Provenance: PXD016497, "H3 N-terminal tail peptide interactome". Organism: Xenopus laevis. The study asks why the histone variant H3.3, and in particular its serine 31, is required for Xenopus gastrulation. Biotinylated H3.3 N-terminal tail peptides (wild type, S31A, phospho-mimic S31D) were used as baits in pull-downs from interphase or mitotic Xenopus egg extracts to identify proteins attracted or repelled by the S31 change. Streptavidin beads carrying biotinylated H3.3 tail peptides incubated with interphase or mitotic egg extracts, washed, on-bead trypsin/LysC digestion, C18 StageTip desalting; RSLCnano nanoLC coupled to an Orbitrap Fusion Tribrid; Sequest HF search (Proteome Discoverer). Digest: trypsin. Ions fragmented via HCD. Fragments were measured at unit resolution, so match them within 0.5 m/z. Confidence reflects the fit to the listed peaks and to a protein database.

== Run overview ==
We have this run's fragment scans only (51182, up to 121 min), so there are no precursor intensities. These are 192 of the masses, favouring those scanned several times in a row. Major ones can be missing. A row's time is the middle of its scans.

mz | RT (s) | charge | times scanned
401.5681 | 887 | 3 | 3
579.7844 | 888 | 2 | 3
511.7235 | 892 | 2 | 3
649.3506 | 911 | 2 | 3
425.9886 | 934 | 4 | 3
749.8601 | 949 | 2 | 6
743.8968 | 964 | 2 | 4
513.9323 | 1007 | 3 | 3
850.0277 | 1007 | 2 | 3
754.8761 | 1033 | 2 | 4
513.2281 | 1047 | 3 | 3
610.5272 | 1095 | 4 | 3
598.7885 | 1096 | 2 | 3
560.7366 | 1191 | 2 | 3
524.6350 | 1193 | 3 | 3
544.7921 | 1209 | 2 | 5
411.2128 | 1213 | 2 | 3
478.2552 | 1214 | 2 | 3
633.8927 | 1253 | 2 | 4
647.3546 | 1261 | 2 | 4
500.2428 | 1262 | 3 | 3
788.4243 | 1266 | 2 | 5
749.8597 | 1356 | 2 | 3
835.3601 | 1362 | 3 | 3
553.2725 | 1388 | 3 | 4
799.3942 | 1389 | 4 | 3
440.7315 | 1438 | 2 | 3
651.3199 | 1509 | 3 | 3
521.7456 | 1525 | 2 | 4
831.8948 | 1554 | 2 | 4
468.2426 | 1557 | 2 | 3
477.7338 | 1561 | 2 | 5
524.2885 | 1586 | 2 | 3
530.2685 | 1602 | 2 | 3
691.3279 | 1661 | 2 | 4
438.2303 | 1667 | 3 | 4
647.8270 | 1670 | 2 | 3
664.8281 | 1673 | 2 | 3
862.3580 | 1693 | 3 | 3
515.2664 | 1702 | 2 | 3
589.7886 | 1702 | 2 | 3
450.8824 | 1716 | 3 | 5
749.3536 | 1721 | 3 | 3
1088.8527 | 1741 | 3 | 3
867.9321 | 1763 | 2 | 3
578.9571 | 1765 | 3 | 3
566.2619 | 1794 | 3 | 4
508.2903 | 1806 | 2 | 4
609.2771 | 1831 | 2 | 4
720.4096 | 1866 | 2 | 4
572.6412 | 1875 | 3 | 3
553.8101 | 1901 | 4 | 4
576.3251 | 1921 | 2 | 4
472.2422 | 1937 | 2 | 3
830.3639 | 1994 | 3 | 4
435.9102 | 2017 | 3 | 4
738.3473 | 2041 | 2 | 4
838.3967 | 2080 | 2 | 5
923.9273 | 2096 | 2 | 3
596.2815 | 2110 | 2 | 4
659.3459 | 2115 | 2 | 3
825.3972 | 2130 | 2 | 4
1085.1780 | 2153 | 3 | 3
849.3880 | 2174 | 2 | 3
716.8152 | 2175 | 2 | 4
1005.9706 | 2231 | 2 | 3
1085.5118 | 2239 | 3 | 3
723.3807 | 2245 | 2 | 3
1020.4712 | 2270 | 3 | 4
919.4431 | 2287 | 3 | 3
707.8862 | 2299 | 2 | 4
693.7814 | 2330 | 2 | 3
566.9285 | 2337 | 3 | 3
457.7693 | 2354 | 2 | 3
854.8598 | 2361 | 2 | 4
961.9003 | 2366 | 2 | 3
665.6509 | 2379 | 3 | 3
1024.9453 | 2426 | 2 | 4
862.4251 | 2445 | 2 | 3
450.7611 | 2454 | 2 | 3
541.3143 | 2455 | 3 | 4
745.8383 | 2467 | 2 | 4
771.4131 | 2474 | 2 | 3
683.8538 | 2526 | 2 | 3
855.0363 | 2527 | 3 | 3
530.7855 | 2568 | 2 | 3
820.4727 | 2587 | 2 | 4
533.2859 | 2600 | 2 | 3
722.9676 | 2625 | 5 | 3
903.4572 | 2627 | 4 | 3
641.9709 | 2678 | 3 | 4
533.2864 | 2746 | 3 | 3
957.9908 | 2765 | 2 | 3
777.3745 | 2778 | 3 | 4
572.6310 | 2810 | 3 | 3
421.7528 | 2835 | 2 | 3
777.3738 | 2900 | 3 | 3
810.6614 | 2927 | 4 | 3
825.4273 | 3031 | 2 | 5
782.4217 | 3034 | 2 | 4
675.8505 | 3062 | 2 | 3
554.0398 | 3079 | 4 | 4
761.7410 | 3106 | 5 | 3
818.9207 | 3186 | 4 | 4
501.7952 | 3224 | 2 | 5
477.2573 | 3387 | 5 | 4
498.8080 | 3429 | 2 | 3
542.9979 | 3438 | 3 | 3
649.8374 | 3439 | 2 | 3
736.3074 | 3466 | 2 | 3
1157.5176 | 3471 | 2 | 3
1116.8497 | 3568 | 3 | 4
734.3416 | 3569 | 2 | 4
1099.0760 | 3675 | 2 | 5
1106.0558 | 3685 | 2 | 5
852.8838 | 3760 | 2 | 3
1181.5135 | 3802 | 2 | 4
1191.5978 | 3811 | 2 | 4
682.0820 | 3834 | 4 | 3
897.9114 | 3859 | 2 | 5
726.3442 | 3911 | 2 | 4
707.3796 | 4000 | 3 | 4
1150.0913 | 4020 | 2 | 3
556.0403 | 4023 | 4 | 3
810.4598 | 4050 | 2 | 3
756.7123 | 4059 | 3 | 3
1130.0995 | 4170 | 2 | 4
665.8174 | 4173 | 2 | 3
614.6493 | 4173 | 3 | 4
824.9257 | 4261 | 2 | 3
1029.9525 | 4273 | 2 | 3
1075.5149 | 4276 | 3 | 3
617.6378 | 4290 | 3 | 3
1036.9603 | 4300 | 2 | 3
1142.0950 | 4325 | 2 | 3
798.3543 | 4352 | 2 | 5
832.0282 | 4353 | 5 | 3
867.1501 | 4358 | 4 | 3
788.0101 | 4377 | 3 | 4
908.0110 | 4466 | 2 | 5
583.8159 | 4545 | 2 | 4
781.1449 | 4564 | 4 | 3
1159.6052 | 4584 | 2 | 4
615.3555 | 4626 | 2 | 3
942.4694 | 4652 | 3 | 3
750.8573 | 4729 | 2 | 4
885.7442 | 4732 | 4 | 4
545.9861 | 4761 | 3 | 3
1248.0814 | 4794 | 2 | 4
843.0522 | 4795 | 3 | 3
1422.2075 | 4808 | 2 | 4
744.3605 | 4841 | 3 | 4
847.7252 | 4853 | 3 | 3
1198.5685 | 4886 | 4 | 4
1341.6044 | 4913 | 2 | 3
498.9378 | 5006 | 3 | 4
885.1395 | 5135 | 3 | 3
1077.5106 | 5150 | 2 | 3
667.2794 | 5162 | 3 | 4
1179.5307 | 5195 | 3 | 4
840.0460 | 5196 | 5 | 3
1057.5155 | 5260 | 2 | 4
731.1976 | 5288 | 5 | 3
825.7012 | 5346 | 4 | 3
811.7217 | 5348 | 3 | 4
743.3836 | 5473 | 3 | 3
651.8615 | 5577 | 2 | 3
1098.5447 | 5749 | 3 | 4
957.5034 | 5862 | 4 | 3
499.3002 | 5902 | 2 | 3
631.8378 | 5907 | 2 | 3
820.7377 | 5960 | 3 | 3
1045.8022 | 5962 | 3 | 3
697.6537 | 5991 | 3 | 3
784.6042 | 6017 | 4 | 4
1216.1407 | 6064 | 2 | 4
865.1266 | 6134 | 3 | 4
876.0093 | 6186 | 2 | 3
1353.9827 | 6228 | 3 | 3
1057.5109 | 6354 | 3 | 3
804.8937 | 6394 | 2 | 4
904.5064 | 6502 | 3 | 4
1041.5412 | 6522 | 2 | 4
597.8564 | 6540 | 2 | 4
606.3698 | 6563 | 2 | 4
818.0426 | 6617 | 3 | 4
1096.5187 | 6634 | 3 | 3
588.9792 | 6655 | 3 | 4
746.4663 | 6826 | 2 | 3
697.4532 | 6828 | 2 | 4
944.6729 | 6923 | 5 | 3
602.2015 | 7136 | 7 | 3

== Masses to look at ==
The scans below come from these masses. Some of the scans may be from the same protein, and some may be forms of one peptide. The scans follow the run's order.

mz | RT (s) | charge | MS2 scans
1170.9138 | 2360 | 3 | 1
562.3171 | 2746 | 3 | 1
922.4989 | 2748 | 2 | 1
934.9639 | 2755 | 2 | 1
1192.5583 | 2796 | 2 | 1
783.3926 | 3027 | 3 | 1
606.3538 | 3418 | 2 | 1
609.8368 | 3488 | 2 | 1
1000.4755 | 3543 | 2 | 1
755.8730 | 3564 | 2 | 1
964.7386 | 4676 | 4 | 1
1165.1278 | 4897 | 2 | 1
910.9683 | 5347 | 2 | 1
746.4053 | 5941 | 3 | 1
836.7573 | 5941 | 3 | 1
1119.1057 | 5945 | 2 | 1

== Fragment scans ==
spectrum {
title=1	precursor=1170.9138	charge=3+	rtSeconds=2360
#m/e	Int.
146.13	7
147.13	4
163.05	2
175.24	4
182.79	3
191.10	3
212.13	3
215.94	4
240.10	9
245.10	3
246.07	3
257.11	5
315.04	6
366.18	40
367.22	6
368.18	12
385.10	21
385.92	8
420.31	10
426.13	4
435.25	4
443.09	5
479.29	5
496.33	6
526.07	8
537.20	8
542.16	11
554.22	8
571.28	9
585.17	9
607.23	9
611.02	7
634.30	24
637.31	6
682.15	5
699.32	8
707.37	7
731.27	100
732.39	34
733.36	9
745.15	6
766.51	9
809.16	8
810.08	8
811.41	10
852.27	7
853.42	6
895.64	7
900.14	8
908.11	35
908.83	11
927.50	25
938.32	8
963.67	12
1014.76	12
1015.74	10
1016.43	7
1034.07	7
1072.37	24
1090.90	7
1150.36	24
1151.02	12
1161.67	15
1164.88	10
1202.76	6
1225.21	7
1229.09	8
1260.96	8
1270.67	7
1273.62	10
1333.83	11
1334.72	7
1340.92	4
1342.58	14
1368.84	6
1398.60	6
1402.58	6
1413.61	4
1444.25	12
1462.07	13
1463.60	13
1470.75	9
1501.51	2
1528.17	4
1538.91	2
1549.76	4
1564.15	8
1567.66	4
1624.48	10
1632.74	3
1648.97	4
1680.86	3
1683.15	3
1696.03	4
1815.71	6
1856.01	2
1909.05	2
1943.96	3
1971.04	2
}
Fragment ions: y4 (537.20) | y5 (634.30) | y6 (731.27) | y6(2+) (366.18) | y8 (927.50) | y12 (1273.62) | y12(2+) (637.31) | y13 (1402.58) | y17(2+) (908.11) | y18 (1943.96) | y19(2+) (1016.43) | y20(2+) (1072.37) | y22(2+) (1150.36) | y25(2+) (1342.58) | y27(2+) (1470.75) | y28(2+) (1564.15) | b2 (257.11) | b3 (385.10) | b4 (571.28) | b5 (699.32) | b13 (1567.66) | y18-18(2+) (963.67) | y25-18(2+) (1333.83) | b2-17 (240.10) | b3-17 (368.18) | b4-17 (554.22) | b12-17 (1463.60) | b13-18 (1549.76) | parent-18(3+) (1164.88) | y6 M+1 (732.39)
Candidate: QQQWQQQQQGVLSQPTQSQ[+0.9840]ASTSPVPPPQHR
Probability correct: 50%
Other contenders: QQQWQQQQQGVLSQPTQSQASTSPVPPPQHR as its M+1 isotope (confidence 30%); QQQWQQQQQGVLSQPTQ[+0.9840]SQASTSPVPPPQHR (confidence 10%)

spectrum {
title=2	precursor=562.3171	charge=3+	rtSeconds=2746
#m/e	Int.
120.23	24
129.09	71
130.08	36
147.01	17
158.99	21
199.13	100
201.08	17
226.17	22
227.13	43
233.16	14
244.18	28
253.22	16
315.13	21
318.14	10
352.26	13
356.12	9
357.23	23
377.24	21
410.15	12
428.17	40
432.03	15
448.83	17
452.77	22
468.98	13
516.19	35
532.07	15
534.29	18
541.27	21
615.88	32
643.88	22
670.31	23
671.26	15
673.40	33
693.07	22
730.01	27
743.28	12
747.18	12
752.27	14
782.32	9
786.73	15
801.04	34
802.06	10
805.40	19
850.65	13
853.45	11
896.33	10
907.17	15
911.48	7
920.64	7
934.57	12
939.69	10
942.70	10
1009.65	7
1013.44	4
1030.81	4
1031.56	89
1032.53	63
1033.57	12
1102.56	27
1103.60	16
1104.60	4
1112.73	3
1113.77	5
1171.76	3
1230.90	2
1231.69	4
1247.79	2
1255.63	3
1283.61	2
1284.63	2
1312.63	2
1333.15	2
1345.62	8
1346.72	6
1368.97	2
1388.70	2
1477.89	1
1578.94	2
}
Fragment ions: y1 (147.01) | y3 (377.24) | y7 (805.40) | y8 (934.57) | y9 (1031.56) | y9(2+) (516.19) | y10 (1102.56) | y11 (1230.90) | y11(2+) (615.88) | y12 (1345.62) | y12(2+) (673.40) | y13(2+) (730.01) | y14(2+) (786.73) | b2 (227.13) | b9 (1009.65) | y1-18 (129.09) | y9-18 (1013.44) | b8-18(2+) (432.03) | a2 (199.13) | y9 M+1 (1032.53) | y10 M+1 (1103.60) | y12 M+1 (1346.72)
Candidate: ILIDKAPEEISVTEK
Probability correct: 99%

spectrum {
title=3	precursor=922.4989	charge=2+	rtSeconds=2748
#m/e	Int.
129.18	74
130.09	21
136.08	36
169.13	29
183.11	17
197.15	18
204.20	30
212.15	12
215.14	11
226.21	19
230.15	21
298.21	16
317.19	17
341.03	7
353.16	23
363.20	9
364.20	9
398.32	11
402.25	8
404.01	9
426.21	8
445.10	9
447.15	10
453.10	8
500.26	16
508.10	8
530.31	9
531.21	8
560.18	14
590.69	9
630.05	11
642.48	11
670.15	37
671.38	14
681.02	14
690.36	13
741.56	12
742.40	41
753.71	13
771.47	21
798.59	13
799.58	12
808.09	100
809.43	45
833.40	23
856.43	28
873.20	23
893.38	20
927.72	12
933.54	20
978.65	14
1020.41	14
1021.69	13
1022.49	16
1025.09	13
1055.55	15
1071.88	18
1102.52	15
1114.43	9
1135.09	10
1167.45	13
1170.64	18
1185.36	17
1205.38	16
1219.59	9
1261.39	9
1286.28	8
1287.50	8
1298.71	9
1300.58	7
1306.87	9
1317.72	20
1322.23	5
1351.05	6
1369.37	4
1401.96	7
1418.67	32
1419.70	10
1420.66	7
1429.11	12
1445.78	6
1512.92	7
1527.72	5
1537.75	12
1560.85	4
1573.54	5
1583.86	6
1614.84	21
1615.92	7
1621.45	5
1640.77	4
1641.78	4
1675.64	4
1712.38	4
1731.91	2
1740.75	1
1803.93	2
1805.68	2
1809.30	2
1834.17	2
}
Fragment ions: y2 (204.20) | y3 (317.19) | y7 (742.40) | y8 (856.43) | y10 (1055.55) | y11 (1170.64) | y12 (1317.72) | y13 (1418.67) | y15 (1614.84) | y15(2+) (808.09) | b2 (230.15) | b4 (426.21) | b10 (1102.52) | b14 (1527.72) | b15 (1640.77) | y1-18 (129.18) | y12-17 (1300.58) | b2-18 (212.15) | b7-18 (771.47) | a4 (398.32) | y13 M+1 (1419.70) | y15 M+1 (1615.92) | b15 M+1 (1641.78)
Candidate: TKPVTFDQANPSQILGK
Probability correct: 99%

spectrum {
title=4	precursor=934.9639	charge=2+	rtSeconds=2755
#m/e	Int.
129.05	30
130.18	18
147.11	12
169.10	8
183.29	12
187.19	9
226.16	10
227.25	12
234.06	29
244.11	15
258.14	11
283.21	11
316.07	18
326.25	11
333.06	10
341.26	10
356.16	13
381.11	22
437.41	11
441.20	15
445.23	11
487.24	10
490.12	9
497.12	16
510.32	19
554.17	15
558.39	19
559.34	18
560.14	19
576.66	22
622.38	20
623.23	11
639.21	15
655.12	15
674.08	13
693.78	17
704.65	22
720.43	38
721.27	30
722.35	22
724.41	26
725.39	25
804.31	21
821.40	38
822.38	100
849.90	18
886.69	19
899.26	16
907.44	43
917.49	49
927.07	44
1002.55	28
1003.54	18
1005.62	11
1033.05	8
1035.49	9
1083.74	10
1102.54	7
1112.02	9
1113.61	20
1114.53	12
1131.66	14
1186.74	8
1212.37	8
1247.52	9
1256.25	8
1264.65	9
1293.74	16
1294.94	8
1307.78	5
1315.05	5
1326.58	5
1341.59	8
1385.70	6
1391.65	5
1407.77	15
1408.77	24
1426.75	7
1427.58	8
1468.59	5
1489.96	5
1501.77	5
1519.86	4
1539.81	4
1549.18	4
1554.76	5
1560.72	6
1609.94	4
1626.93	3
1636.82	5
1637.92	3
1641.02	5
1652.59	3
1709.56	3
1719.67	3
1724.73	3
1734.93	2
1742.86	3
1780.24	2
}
Fragment ions: y1 (147.11) | y2 (234.06) | y3 (381.11) | y4 (510.32) | y6 (720.43) | y9 (1002.55) | y11 (1293.74) | y12 (1407.77) | y12(2+) (704.65) | b2 (187.19) | y1-18 (129.05) | y10-17 (1113.61) | b2-18 (169.10) | b3-18 (316.07) | b4-17 (445.23) | b5-18 (558.39) | b8-17 (907.44) | b10-18 (1131.66) | b12-18 (1341.59) | y9 M+1 (1003.54) | y10-17 M+1 (1114.53)
Candidate: EGFQNYQGPKPLEFSK
Probability correct: 99%

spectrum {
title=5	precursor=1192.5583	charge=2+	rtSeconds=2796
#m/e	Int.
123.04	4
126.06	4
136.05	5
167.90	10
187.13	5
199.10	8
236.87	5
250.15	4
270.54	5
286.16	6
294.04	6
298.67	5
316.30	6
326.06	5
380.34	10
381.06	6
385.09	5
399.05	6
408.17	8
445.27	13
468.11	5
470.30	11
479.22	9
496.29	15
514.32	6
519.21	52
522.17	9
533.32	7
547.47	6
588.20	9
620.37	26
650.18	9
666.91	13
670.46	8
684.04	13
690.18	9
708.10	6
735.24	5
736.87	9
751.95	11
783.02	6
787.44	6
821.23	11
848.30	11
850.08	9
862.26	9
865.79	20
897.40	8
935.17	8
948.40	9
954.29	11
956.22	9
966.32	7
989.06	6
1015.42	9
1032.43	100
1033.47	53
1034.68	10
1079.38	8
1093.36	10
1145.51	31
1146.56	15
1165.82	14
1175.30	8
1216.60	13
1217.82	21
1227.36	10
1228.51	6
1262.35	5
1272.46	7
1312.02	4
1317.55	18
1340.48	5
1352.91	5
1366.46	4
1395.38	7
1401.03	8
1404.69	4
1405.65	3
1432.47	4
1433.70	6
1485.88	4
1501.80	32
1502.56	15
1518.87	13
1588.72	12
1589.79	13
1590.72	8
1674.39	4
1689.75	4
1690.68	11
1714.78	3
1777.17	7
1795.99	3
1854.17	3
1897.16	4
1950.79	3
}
Fragment ions: y5 (519.21) | y6 (620.37) | y8 (821.23) | y10 (1032.43) | y11 (1145.51) | y12 (1216.60) | y13 (1317.55) | y14 (1404.69) | y15 (1501.80) | y16 (1588.72) | y17 (1689.75) | y7-17 (690.18) | y10-17 (1015.42) | y19-17 (1950.79) | b2-18 (199.10) | b4-18 (399.05) | Imm-Y (136.05) | y10 M+1 (1033.47) | y11 M+1 (1146.56) | y14 M+1 (1405.65) | y16 M+1 (1589.79)
Candidate: ESVTDYTSPSTALPNNSTPSSTK
Probability correct: 99%

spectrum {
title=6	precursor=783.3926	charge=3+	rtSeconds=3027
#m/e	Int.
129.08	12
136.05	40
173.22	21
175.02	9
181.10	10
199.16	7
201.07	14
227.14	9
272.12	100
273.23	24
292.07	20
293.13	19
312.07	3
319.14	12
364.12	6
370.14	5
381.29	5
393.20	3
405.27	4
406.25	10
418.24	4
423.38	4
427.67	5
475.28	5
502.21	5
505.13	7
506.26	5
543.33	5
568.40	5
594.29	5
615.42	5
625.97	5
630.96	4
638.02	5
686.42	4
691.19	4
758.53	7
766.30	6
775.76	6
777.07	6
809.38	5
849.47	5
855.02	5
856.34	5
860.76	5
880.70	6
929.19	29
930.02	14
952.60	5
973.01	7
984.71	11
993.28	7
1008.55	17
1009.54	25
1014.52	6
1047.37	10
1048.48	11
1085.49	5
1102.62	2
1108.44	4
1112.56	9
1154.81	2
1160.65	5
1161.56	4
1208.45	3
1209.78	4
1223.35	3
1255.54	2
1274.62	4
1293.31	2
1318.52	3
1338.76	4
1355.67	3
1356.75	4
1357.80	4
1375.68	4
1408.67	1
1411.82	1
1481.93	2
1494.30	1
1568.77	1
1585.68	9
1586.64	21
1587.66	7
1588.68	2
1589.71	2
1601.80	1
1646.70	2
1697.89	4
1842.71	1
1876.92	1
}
Fragment ions: y1 (175.02) | y2 (272.12) | y7 (809.38) | y7(2+) (405.27) | y15 (1646.70) | y17(2+) (929.19) | b2 (201.07) | b3 (364.12) | b8 (856.34) | y3-17 (370.14) | y10-18 (1112.56) | a2 (173.22) | Imm-Y (136.05)
Candidate: SLYQPIGPHPQHLASMGFDPR
Probability correct: 99%

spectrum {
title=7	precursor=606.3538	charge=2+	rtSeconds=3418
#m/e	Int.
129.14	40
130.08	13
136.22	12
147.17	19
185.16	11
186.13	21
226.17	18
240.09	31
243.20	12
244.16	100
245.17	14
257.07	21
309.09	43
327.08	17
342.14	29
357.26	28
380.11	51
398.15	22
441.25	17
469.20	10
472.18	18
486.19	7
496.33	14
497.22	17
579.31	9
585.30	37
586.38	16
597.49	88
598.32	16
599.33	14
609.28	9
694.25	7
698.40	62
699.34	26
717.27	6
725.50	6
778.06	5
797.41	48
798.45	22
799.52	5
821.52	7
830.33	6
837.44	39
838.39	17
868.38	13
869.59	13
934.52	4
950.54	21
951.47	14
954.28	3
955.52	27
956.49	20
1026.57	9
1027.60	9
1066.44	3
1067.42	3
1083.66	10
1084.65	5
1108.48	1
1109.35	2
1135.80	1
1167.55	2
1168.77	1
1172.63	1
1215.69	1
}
Fragment ions: y1 (147.17) | y2 (244.16) | y3 (357.26) | y4 (472.18) | y5 (585.30) | y6 (698.40) | y7 (797.41) | y8 (868.38) | y9 (955.52) | y10 (1026.57) | y11 (1083.66) | b2 (186.13) | b3 (257.07) | y1-18 (129.14) | y2-18 (226.17) | y9-18(2+) (469.20) | y11-17 (1066.44) | b3-17 (240.09) | b4-17 (327.08) | b5-17 (398.15) | b6-17 (497.22) | b7-18 (609.28) | b9-18 (837.44) | b10-18 (950.54) | a6 (486.19) | parent-18(2+) (597.49) | y5 M+1 (586.38) | y6 M+1 (699.34) | y7 M+1 (798.45) | y9 M+1 (956.49) | y11-17 M+1 (1067.42) | y11 M+1 (1084.65)
Candidate: QGASAVILDLPK
Probability correct: 99%

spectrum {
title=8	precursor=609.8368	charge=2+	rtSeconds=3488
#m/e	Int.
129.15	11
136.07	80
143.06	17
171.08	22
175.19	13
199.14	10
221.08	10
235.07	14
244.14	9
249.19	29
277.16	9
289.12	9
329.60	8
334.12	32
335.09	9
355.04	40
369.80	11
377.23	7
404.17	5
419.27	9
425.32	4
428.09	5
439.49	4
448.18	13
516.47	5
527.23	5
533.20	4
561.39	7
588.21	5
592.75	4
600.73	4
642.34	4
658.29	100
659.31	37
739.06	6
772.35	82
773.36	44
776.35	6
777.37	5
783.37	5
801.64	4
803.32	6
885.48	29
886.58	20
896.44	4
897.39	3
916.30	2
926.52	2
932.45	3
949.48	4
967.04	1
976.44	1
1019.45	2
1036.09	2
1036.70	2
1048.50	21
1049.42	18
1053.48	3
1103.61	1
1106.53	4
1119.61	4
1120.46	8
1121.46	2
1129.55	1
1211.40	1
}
Fragment ions: y1 (175.19) | y3 (377.23) | y4 (448.18) | y6 (658.29) | y6(2+) (329.60) | y7 (772.35) | y8 (885.48) | y9 (1048.50) | y10 (1119.61) | b2 (171.08) | b3 (334.12) | a2 (143.06) | a4 (419.27) | a5 (533.20) | parent-18(2+) (600.73) | Imm-Y (136.07) | y6 M+1 (659.31) | y7 M+1 (773.36) | y8 M+1 (886.58)
Candidate: VAYINPIAMAR
Probability correct: 99%

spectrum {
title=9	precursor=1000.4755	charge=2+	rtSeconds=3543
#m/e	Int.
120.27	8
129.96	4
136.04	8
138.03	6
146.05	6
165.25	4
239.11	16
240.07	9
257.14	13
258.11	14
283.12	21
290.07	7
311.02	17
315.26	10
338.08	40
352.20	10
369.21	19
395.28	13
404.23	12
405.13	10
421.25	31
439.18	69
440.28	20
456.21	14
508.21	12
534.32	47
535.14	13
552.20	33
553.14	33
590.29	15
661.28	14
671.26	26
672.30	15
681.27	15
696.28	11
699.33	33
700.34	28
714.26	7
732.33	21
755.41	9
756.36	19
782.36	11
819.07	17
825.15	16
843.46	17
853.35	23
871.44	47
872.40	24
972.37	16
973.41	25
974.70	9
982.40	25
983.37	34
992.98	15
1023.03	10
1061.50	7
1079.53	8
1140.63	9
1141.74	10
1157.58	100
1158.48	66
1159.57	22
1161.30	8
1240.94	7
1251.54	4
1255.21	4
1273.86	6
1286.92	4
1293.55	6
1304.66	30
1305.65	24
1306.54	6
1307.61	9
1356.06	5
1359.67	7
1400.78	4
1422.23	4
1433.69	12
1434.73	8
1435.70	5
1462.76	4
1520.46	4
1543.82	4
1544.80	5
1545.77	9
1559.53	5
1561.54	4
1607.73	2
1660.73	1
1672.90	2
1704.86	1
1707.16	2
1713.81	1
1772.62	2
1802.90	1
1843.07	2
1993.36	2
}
Fragment ions: y3 (404.23) | y5 (590.29) | y6 (661.28) | y7 (732.33) | y9 (973.41) | y11 (1157.58) | y12 (1304.66) | y13 (1433.69) | b2 (311.02) | b3 (439.18) | b5 (696.28) | y2-18 (258.11) | y7-18 (714.26) | y14-18 (1543.82) | y14-17 (1544.80) | y15-17 (1672.90) | b3-18 (421.25) | b10-17 (1251.54) | a2 (283.12) | b6 or y8-17 (843.46) | b9 or y11-17 (1140.63) | b3 M+1 (440.28) | y11 M+1 (1158.48) | y12 M+1 (1305.65) | y13 M+1 (1434.73)
Candidate: YFQQEFPSLQAAGEQEK
Probability correct: 99%

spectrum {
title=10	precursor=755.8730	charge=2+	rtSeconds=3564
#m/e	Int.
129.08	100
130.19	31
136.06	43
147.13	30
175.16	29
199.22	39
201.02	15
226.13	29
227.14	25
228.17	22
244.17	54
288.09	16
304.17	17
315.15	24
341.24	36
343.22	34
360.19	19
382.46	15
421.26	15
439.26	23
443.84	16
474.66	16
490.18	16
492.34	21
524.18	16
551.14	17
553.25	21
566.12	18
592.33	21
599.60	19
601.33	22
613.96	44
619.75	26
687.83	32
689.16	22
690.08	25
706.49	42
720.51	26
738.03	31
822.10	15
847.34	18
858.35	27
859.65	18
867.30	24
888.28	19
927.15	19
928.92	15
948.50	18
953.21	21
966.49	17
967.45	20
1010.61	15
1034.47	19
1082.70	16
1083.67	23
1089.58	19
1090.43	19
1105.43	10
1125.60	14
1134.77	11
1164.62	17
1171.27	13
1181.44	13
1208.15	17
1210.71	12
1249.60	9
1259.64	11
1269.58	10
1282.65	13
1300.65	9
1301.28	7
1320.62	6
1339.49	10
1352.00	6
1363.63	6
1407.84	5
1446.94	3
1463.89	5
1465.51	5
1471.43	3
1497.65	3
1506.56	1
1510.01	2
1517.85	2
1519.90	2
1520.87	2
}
Fragment ions: -
Candidate: no confident match

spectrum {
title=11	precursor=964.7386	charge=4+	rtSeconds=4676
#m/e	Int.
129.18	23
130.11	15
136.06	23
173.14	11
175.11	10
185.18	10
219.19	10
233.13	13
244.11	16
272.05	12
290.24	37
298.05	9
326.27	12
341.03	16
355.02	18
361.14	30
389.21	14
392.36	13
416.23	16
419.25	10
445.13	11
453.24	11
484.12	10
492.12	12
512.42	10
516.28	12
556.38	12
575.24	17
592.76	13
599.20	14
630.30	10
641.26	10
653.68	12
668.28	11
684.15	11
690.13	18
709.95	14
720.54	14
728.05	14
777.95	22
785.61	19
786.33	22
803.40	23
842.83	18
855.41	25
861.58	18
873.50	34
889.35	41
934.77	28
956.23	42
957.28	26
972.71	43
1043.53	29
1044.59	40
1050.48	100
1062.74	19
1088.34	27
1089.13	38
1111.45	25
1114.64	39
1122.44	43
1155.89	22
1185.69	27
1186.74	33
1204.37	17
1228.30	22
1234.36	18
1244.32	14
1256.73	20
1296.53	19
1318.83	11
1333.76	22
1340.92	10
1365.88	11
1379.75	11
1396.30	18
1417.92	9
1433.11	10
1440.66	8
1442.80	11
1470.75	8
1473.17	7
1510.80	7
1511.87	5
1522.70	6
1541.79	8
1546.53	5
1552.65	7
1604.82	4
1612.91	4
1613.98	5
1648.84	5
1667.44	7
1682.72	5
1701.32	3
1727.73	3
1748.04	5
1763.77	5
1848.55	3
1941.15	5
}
Fragment ions: y8 (873.50) | y9 (972.71) | y11 (1114.64) | y12 (1185.69) | y13 (1256.73) | y15 (1470.75) | y16 (1541.79) | y17 (1612.91) | y20(2+) (934.77) | y27(3+) (889.35) | y29(3+) (956.23) | y32(3+) (1050.48) | y34(2+) (1682.72) | b3 (290.24) | b4 (361.14) | b5 (492.12) | b25(2+) (1244.32) | b30(2+) (1442.80) | y8-18 (855.41) | b3-18 (272.05) | b6-18 (575.24) | b17-18 (1727.73) | y1 or b2 (175.11) | y10 or b20(2+) (1043.53) | b22(2+) or y34(3+) (1122.44) | y37(3+) or b38(3+) (1228.30)
Candidate: SSDAMTDPSVVTPEKAEENPASAATLAAAAVATSTKPIR
Probability correct: 98%

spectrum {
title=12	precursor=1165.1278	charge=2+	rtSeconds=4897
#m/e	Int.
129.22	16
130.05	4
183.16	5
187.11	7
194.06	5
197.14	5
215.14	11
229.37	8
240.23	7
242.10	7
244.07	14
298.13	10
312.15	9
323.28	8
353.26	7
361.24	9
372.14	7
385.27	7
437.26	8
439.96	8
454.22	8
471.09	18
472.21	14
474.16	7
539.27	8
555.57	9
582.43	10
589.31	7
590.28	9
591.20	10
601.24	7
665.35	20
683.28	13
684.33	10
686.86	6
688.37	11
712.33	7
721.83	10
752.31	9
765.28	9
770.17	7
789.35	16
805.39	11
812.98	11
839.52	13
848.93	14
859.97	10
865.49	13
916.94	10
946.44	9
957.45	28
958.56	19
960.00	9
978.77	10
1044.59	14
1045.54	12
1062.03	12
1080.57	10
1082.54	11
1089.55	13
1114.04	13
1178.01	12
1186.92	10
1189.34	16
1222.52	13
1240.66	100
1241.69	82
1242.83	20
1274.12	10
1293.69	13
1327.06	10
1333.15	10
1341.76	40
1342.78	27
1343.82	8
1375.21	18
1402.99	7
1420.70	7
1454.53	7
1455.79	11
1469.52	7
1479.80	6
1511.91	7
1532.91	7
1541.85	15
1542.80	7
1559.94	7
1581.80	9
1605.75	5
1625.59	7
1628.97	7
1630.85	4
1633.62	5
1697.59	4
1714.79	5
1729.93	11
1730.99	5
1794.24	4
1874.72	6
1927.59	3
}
Fragment ions: y3 (361.24) | y4 (474.16) | y5 (589.31) | y6 (688.37) | y7 (789.35) | y9 (957.45) | y10 (1044.59) | y12 (1240.66) | y13 (1341.76) | y15 (1541.85) | y16 (1628.97) | y17 (1729.93) | y17(2+) (865.49) | b4 (472.21) | b10 (1089.55) | y2-18 (242.10) | b4-18 (454.22) | b6-18 (683.28) | y9 M+1 (958.56) | y12 M+1 (1241.69) | y13 M+1 (1342.78) | y15 M+1 (1542.80) | y17 M+1 (1730.99)
Candidate: ETLQQTSSLTPVSPATVDLTLK
Probability correct: 99%

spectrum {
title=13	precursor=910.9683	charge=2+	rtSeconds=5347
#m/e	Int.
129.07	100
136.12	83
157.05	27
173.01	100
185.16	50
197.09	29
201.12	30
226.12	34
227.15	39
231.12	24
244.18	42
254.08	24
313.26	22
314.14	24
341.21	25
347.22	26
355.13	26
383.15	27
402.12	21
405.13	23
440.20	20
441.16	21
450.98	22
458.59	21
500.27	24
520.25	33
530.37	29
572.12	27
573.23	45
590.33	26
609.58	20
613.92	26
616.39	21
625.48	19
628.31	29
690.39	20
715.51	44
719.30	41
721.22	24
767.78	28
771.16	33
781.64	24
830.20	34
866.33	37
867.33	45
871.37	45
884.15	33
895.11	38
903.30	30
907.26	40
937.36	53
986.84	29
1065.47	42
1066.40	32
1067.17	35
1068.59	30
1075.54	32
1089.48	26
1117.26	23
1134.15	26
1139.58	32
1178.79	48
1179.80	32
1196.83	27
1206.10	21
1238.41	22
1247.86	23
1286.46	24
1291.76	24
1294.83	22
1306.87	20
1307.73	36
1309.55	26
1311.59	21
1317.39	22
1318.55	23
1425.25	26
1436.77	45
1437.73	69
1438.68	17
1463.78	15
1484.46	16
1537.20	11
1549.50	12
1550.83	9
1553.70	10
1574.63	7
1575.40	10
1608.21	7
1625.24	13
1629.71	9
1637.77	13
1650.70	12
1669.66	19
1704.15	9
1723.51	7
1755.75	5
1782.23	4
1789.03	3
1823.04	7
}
Fragment ions: y3 (347.22) | y5 (590.33) | y6 (719.30) | y7 (866.33) | y8 (937.36) | y9 (1065.47) | y10 (1178.79) | y11 (1307.73) | y12 (1436.77) | y13 (1549.50) | b2 (185.16) | y1-18 (129.07) | b3-18 (254.08) | a2 (157.05) | a3 (244.18) | y9 M+1 (1066.40) | y10 M+1 (1179.80)
Candidate: IASIEEIQAFENELSK
Probability correct: 99%

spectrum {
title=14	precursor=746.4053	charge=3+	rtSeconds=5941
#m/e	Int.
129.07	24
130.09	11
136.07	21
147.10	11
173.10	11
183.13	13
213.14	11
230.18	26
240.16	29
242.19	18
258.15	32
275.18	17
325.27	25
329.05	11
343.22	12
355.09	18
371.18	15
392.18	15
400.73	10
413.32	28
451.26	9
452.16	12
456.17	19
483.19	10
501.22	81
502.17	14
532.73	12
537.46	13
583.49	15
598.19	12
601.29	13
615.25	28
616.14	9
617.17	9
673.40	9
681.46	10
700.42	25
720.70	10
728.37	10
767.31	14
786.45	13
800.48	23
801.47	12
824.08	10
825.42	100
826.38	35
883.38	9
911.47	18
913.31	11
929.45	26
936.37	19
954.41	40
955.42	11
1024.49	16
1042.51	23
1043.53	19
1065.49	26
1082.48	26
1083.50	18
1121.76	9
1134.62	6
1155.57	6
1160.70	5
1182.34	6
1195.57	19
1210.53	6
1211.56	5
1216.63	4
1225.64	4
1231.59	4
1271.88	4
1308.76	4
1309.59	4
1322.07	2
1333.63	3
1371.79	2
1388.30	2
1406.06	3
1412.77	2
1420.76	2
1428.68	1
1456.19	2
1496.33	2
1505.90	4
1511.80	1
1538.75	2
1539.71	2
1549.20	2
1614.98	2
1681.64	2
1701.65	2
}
Fragment ions: y1 (147.10) | y2 (275.18) | y4 (501.22) | y5 (615.25) | y6 (728.37) | y7 (825.42) | y7(2+) (413.32) | y8 (954.41) | y9 (1082.48) | y10 (1195.57) | y11 (1308.76) | y15(2+) (883.38) | b3 (258.15) | b4 (371.18) | b6 (601.29) | b7 (700.42) | b9 (929.45) | b10 (1042.51) | b11 (1155.57) | b13 (1412.77) | y1-18 (129.07) | y4-18 (483.19) | y8-18 (936.37) | y9-17 (1065.49) | b2-18 (183.13) | b3-18 (240.16) | b9-18 (911.47) | b10-18 (1024.49) | a2 (173.10) | a3 (230.18) | a4 (343.22) | y5-17 or y10(2+) (598.19) | y4 M+1 (502.17) | y5 M+1 (616.14) | y7 M+1 (826.38) | y8 M+1 (955.42) | y9 M+1 (1083.50) | y11 M+1 (1309.59)
Candidate: LSGLTEVTQLLQEPLNPEQK
Probability correct: 99%

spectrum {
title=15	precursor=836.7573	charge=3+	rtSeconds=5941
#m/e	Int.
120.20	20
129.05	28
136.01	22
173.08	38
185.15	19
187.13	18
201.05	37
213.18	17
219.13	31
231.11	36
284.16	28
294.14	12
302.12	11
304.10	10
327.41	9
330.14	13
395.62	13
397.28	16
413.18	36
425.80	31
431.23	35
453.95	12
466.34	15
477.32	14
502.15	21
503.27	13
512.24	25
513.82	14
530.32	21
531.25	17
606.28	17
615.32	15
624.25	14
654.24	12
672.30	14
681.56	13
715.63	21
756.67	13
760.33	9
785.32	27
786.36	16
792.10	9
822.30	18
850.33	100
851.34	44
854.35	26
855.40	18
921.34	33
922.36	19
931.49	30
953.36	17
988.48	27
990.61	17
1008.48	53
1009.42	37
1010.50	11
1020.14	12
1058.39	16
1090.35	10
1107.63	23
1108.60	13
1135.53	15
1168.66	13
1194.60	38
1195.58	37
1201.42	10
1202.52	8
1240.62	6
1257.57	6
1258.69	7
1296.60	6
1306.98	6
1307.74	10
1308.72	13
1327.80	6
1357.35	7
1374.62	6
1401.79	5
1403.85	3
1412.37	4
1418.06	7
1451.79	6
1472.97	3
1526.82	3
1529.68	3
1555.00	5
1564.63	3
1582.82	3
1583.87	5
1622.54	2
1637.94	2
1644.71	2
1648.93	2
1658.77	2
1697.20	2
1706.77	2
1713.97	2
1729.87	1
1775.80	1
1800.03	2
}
Fragment ions: y5 (477.32) | y6 (624.25) | y8 (850.33) | y8(2+) (425.80) | y9 (921.34) | y10 (1008.48) | y11 (1107.63) | y12 (1194.60) | y13 (1307.74) | y13(2+) (654.24) | y16 (1582.82) | y16(2+) (792.10) | b2 (201.05) | b3 (302.12) | b4 (431.23) | b5 (530.32) | b12 (1201.42) | b14 (1401.79) | b17 (1658.77) | y1-18 (129.05) | y6-18 (606.28) | b3-18 (284.16) | b4-18 (413.18) | b5-18 (512.24) | b13-18 (1296.60) | a2 (173.08) | a8 or b16-18(2+) (785.32) | Imm-F (120.20) | y8 M+1 (851.34) | y9 M+1 (922.36) | y10 M+1 (1009.42) | y11 M+1 (1108.60) | b12 M+1 (1202.52)
Candidate: TVTEVPADIGSMLSVSAPEFGTTAK
Probability correct: 99%

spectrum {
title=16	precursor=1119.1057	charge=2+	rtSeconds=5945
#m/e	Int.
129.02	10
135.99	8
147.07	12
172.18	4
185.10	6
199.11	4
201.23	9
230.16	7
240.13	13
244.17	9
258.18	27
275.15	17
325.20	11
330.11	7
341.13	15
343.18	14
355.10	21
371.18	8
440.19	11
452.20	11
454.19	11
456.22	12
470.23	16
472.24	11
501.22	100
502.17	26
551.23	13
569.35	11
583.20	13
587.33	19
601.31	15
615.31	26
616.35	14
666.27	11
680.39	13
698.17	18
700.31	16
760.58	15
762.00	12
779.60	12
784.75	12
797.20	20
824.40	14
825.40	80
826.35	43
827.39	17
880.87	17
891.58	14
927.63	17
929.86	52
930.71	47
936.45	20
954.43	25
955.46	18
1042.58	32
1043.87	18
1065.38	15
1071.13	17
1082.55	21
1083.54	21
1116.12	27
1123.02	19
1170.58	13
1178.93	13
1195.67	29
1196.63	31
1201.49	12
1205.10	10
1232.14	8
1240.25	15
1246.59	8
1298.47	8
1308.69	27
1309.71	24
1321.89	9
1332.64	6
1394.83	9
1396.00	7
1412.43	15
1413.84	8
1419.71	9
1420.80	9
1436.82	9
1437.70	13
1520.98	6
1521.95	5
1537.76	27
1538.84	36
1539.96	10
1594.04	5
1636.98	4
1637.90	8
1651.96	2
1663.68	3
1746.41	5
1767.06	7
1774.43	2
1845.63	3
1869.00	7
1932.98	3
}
Same neutral mass as scan 14, in a different charge state and at about the same time. Recurring here: that scan's y2, y4, y5, y7, y8, y9, y10 and y11.
Fragment ions: y1 (147.07) | y2 (275.15) | y4 (501.22) | y5 (615.31) | y7 (825.40) | y8 (954.43) | y9 (1082.55) | y10 (1195.67) | y11 (1308.69) | y12 (1436.82) | y13 (1537.76) | y14 (1636.98) | b2 (201.23) | b3 (258.18) | b4 (371.18) | b5 (472.24) | b6 (601.31) | b7 (700.31) | b10 (1042.58) | y1-18 (129.02) | y8-18 (936.45) | y12-17 (1419.71) | y13-18(2+) (760.58) | b3-18 (240.13) | b5-18 (454.19) | b13-18 (1394.83) | a3 (230.16) | a4 (343.18) | y4 M+1 (502.17) | y7 M+1 (826.35) | y8 M+1 (955.46) | y11 M+1 (1309.71) | b13-18 M+1 (1396.00) | y12-17 M+1 (1420.80)
Candidate: LSGLTEVTQLLQEPLNPEQK
Probability correct: 99%

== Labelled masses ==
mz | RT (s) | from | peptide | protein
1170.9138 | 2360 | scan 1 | QQQWQQQQQGVLSQPTQSQ[+0.9840]ASTSPVPPPQHR (modification uncertain) | prrc2c.L
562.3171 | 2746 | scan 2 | ILIDKAPEEISVTEK | prrc2c.L
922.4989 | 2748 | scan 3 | TKPVTFDQANPSQILGK | plaa
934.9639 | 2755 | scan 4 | EGFQNYQGPKPLEFSK | prrc2c.L
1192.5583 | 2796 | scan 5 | ESVTDYTSPSTALPNNSTPSSTK | prrc2c.L
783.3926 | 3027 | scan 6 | SLYQPIGPHPQHLASMGFDPR | prrc2c.L
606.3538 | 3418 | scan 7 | QGASAVILDLPK | hsd17b10.L
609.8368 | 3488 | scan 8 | VAYINPIAMAR | fam133b.S
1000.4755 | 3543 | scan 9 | YFQQEFPSLQAAGEQEK | prrc2c.L
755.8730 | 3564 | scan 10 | no label | -
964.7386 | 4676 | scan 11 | SSDAMTDPSVVTPEKAEENPASAATLAAAAVATSTKPIR | prrc2c.L
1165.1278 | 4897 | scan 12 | ETLQQTSSLTPVSPATVDLTLK | prrc2c.L
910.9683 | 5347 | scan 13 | IASIEEIQAFENELSK | plaa
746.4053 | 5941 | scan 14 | LSGLTEVTQLLQEPLNPEQK | ciapin1
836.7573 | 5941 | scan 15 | TVTEVPADIGSMLSVSAPEFGTTAK | prrc2c.L
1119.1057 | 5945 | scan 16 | LSGLTEVTQLLQEPLNPEQK | ciapin1

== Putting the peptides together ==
- Scans 1, 2, 4, 5, 6, 9, 11, 12 and 15: 9 peptides of protein PRRC2C isoform X1 (prrc2c.L, A0A8J0UXG1). These scans cover residues 145-161, 534-548, 710-761, 992-1007, 2016-2063, 2084-2105 and 2719-2757 of its 2773 residues.
- Scans 3 and 13: 2 peptides of Phospholipase A-2-activating protein (plaa, Q6GM65). These scans cover residues 310-325 and 542-558 of its 799 residues.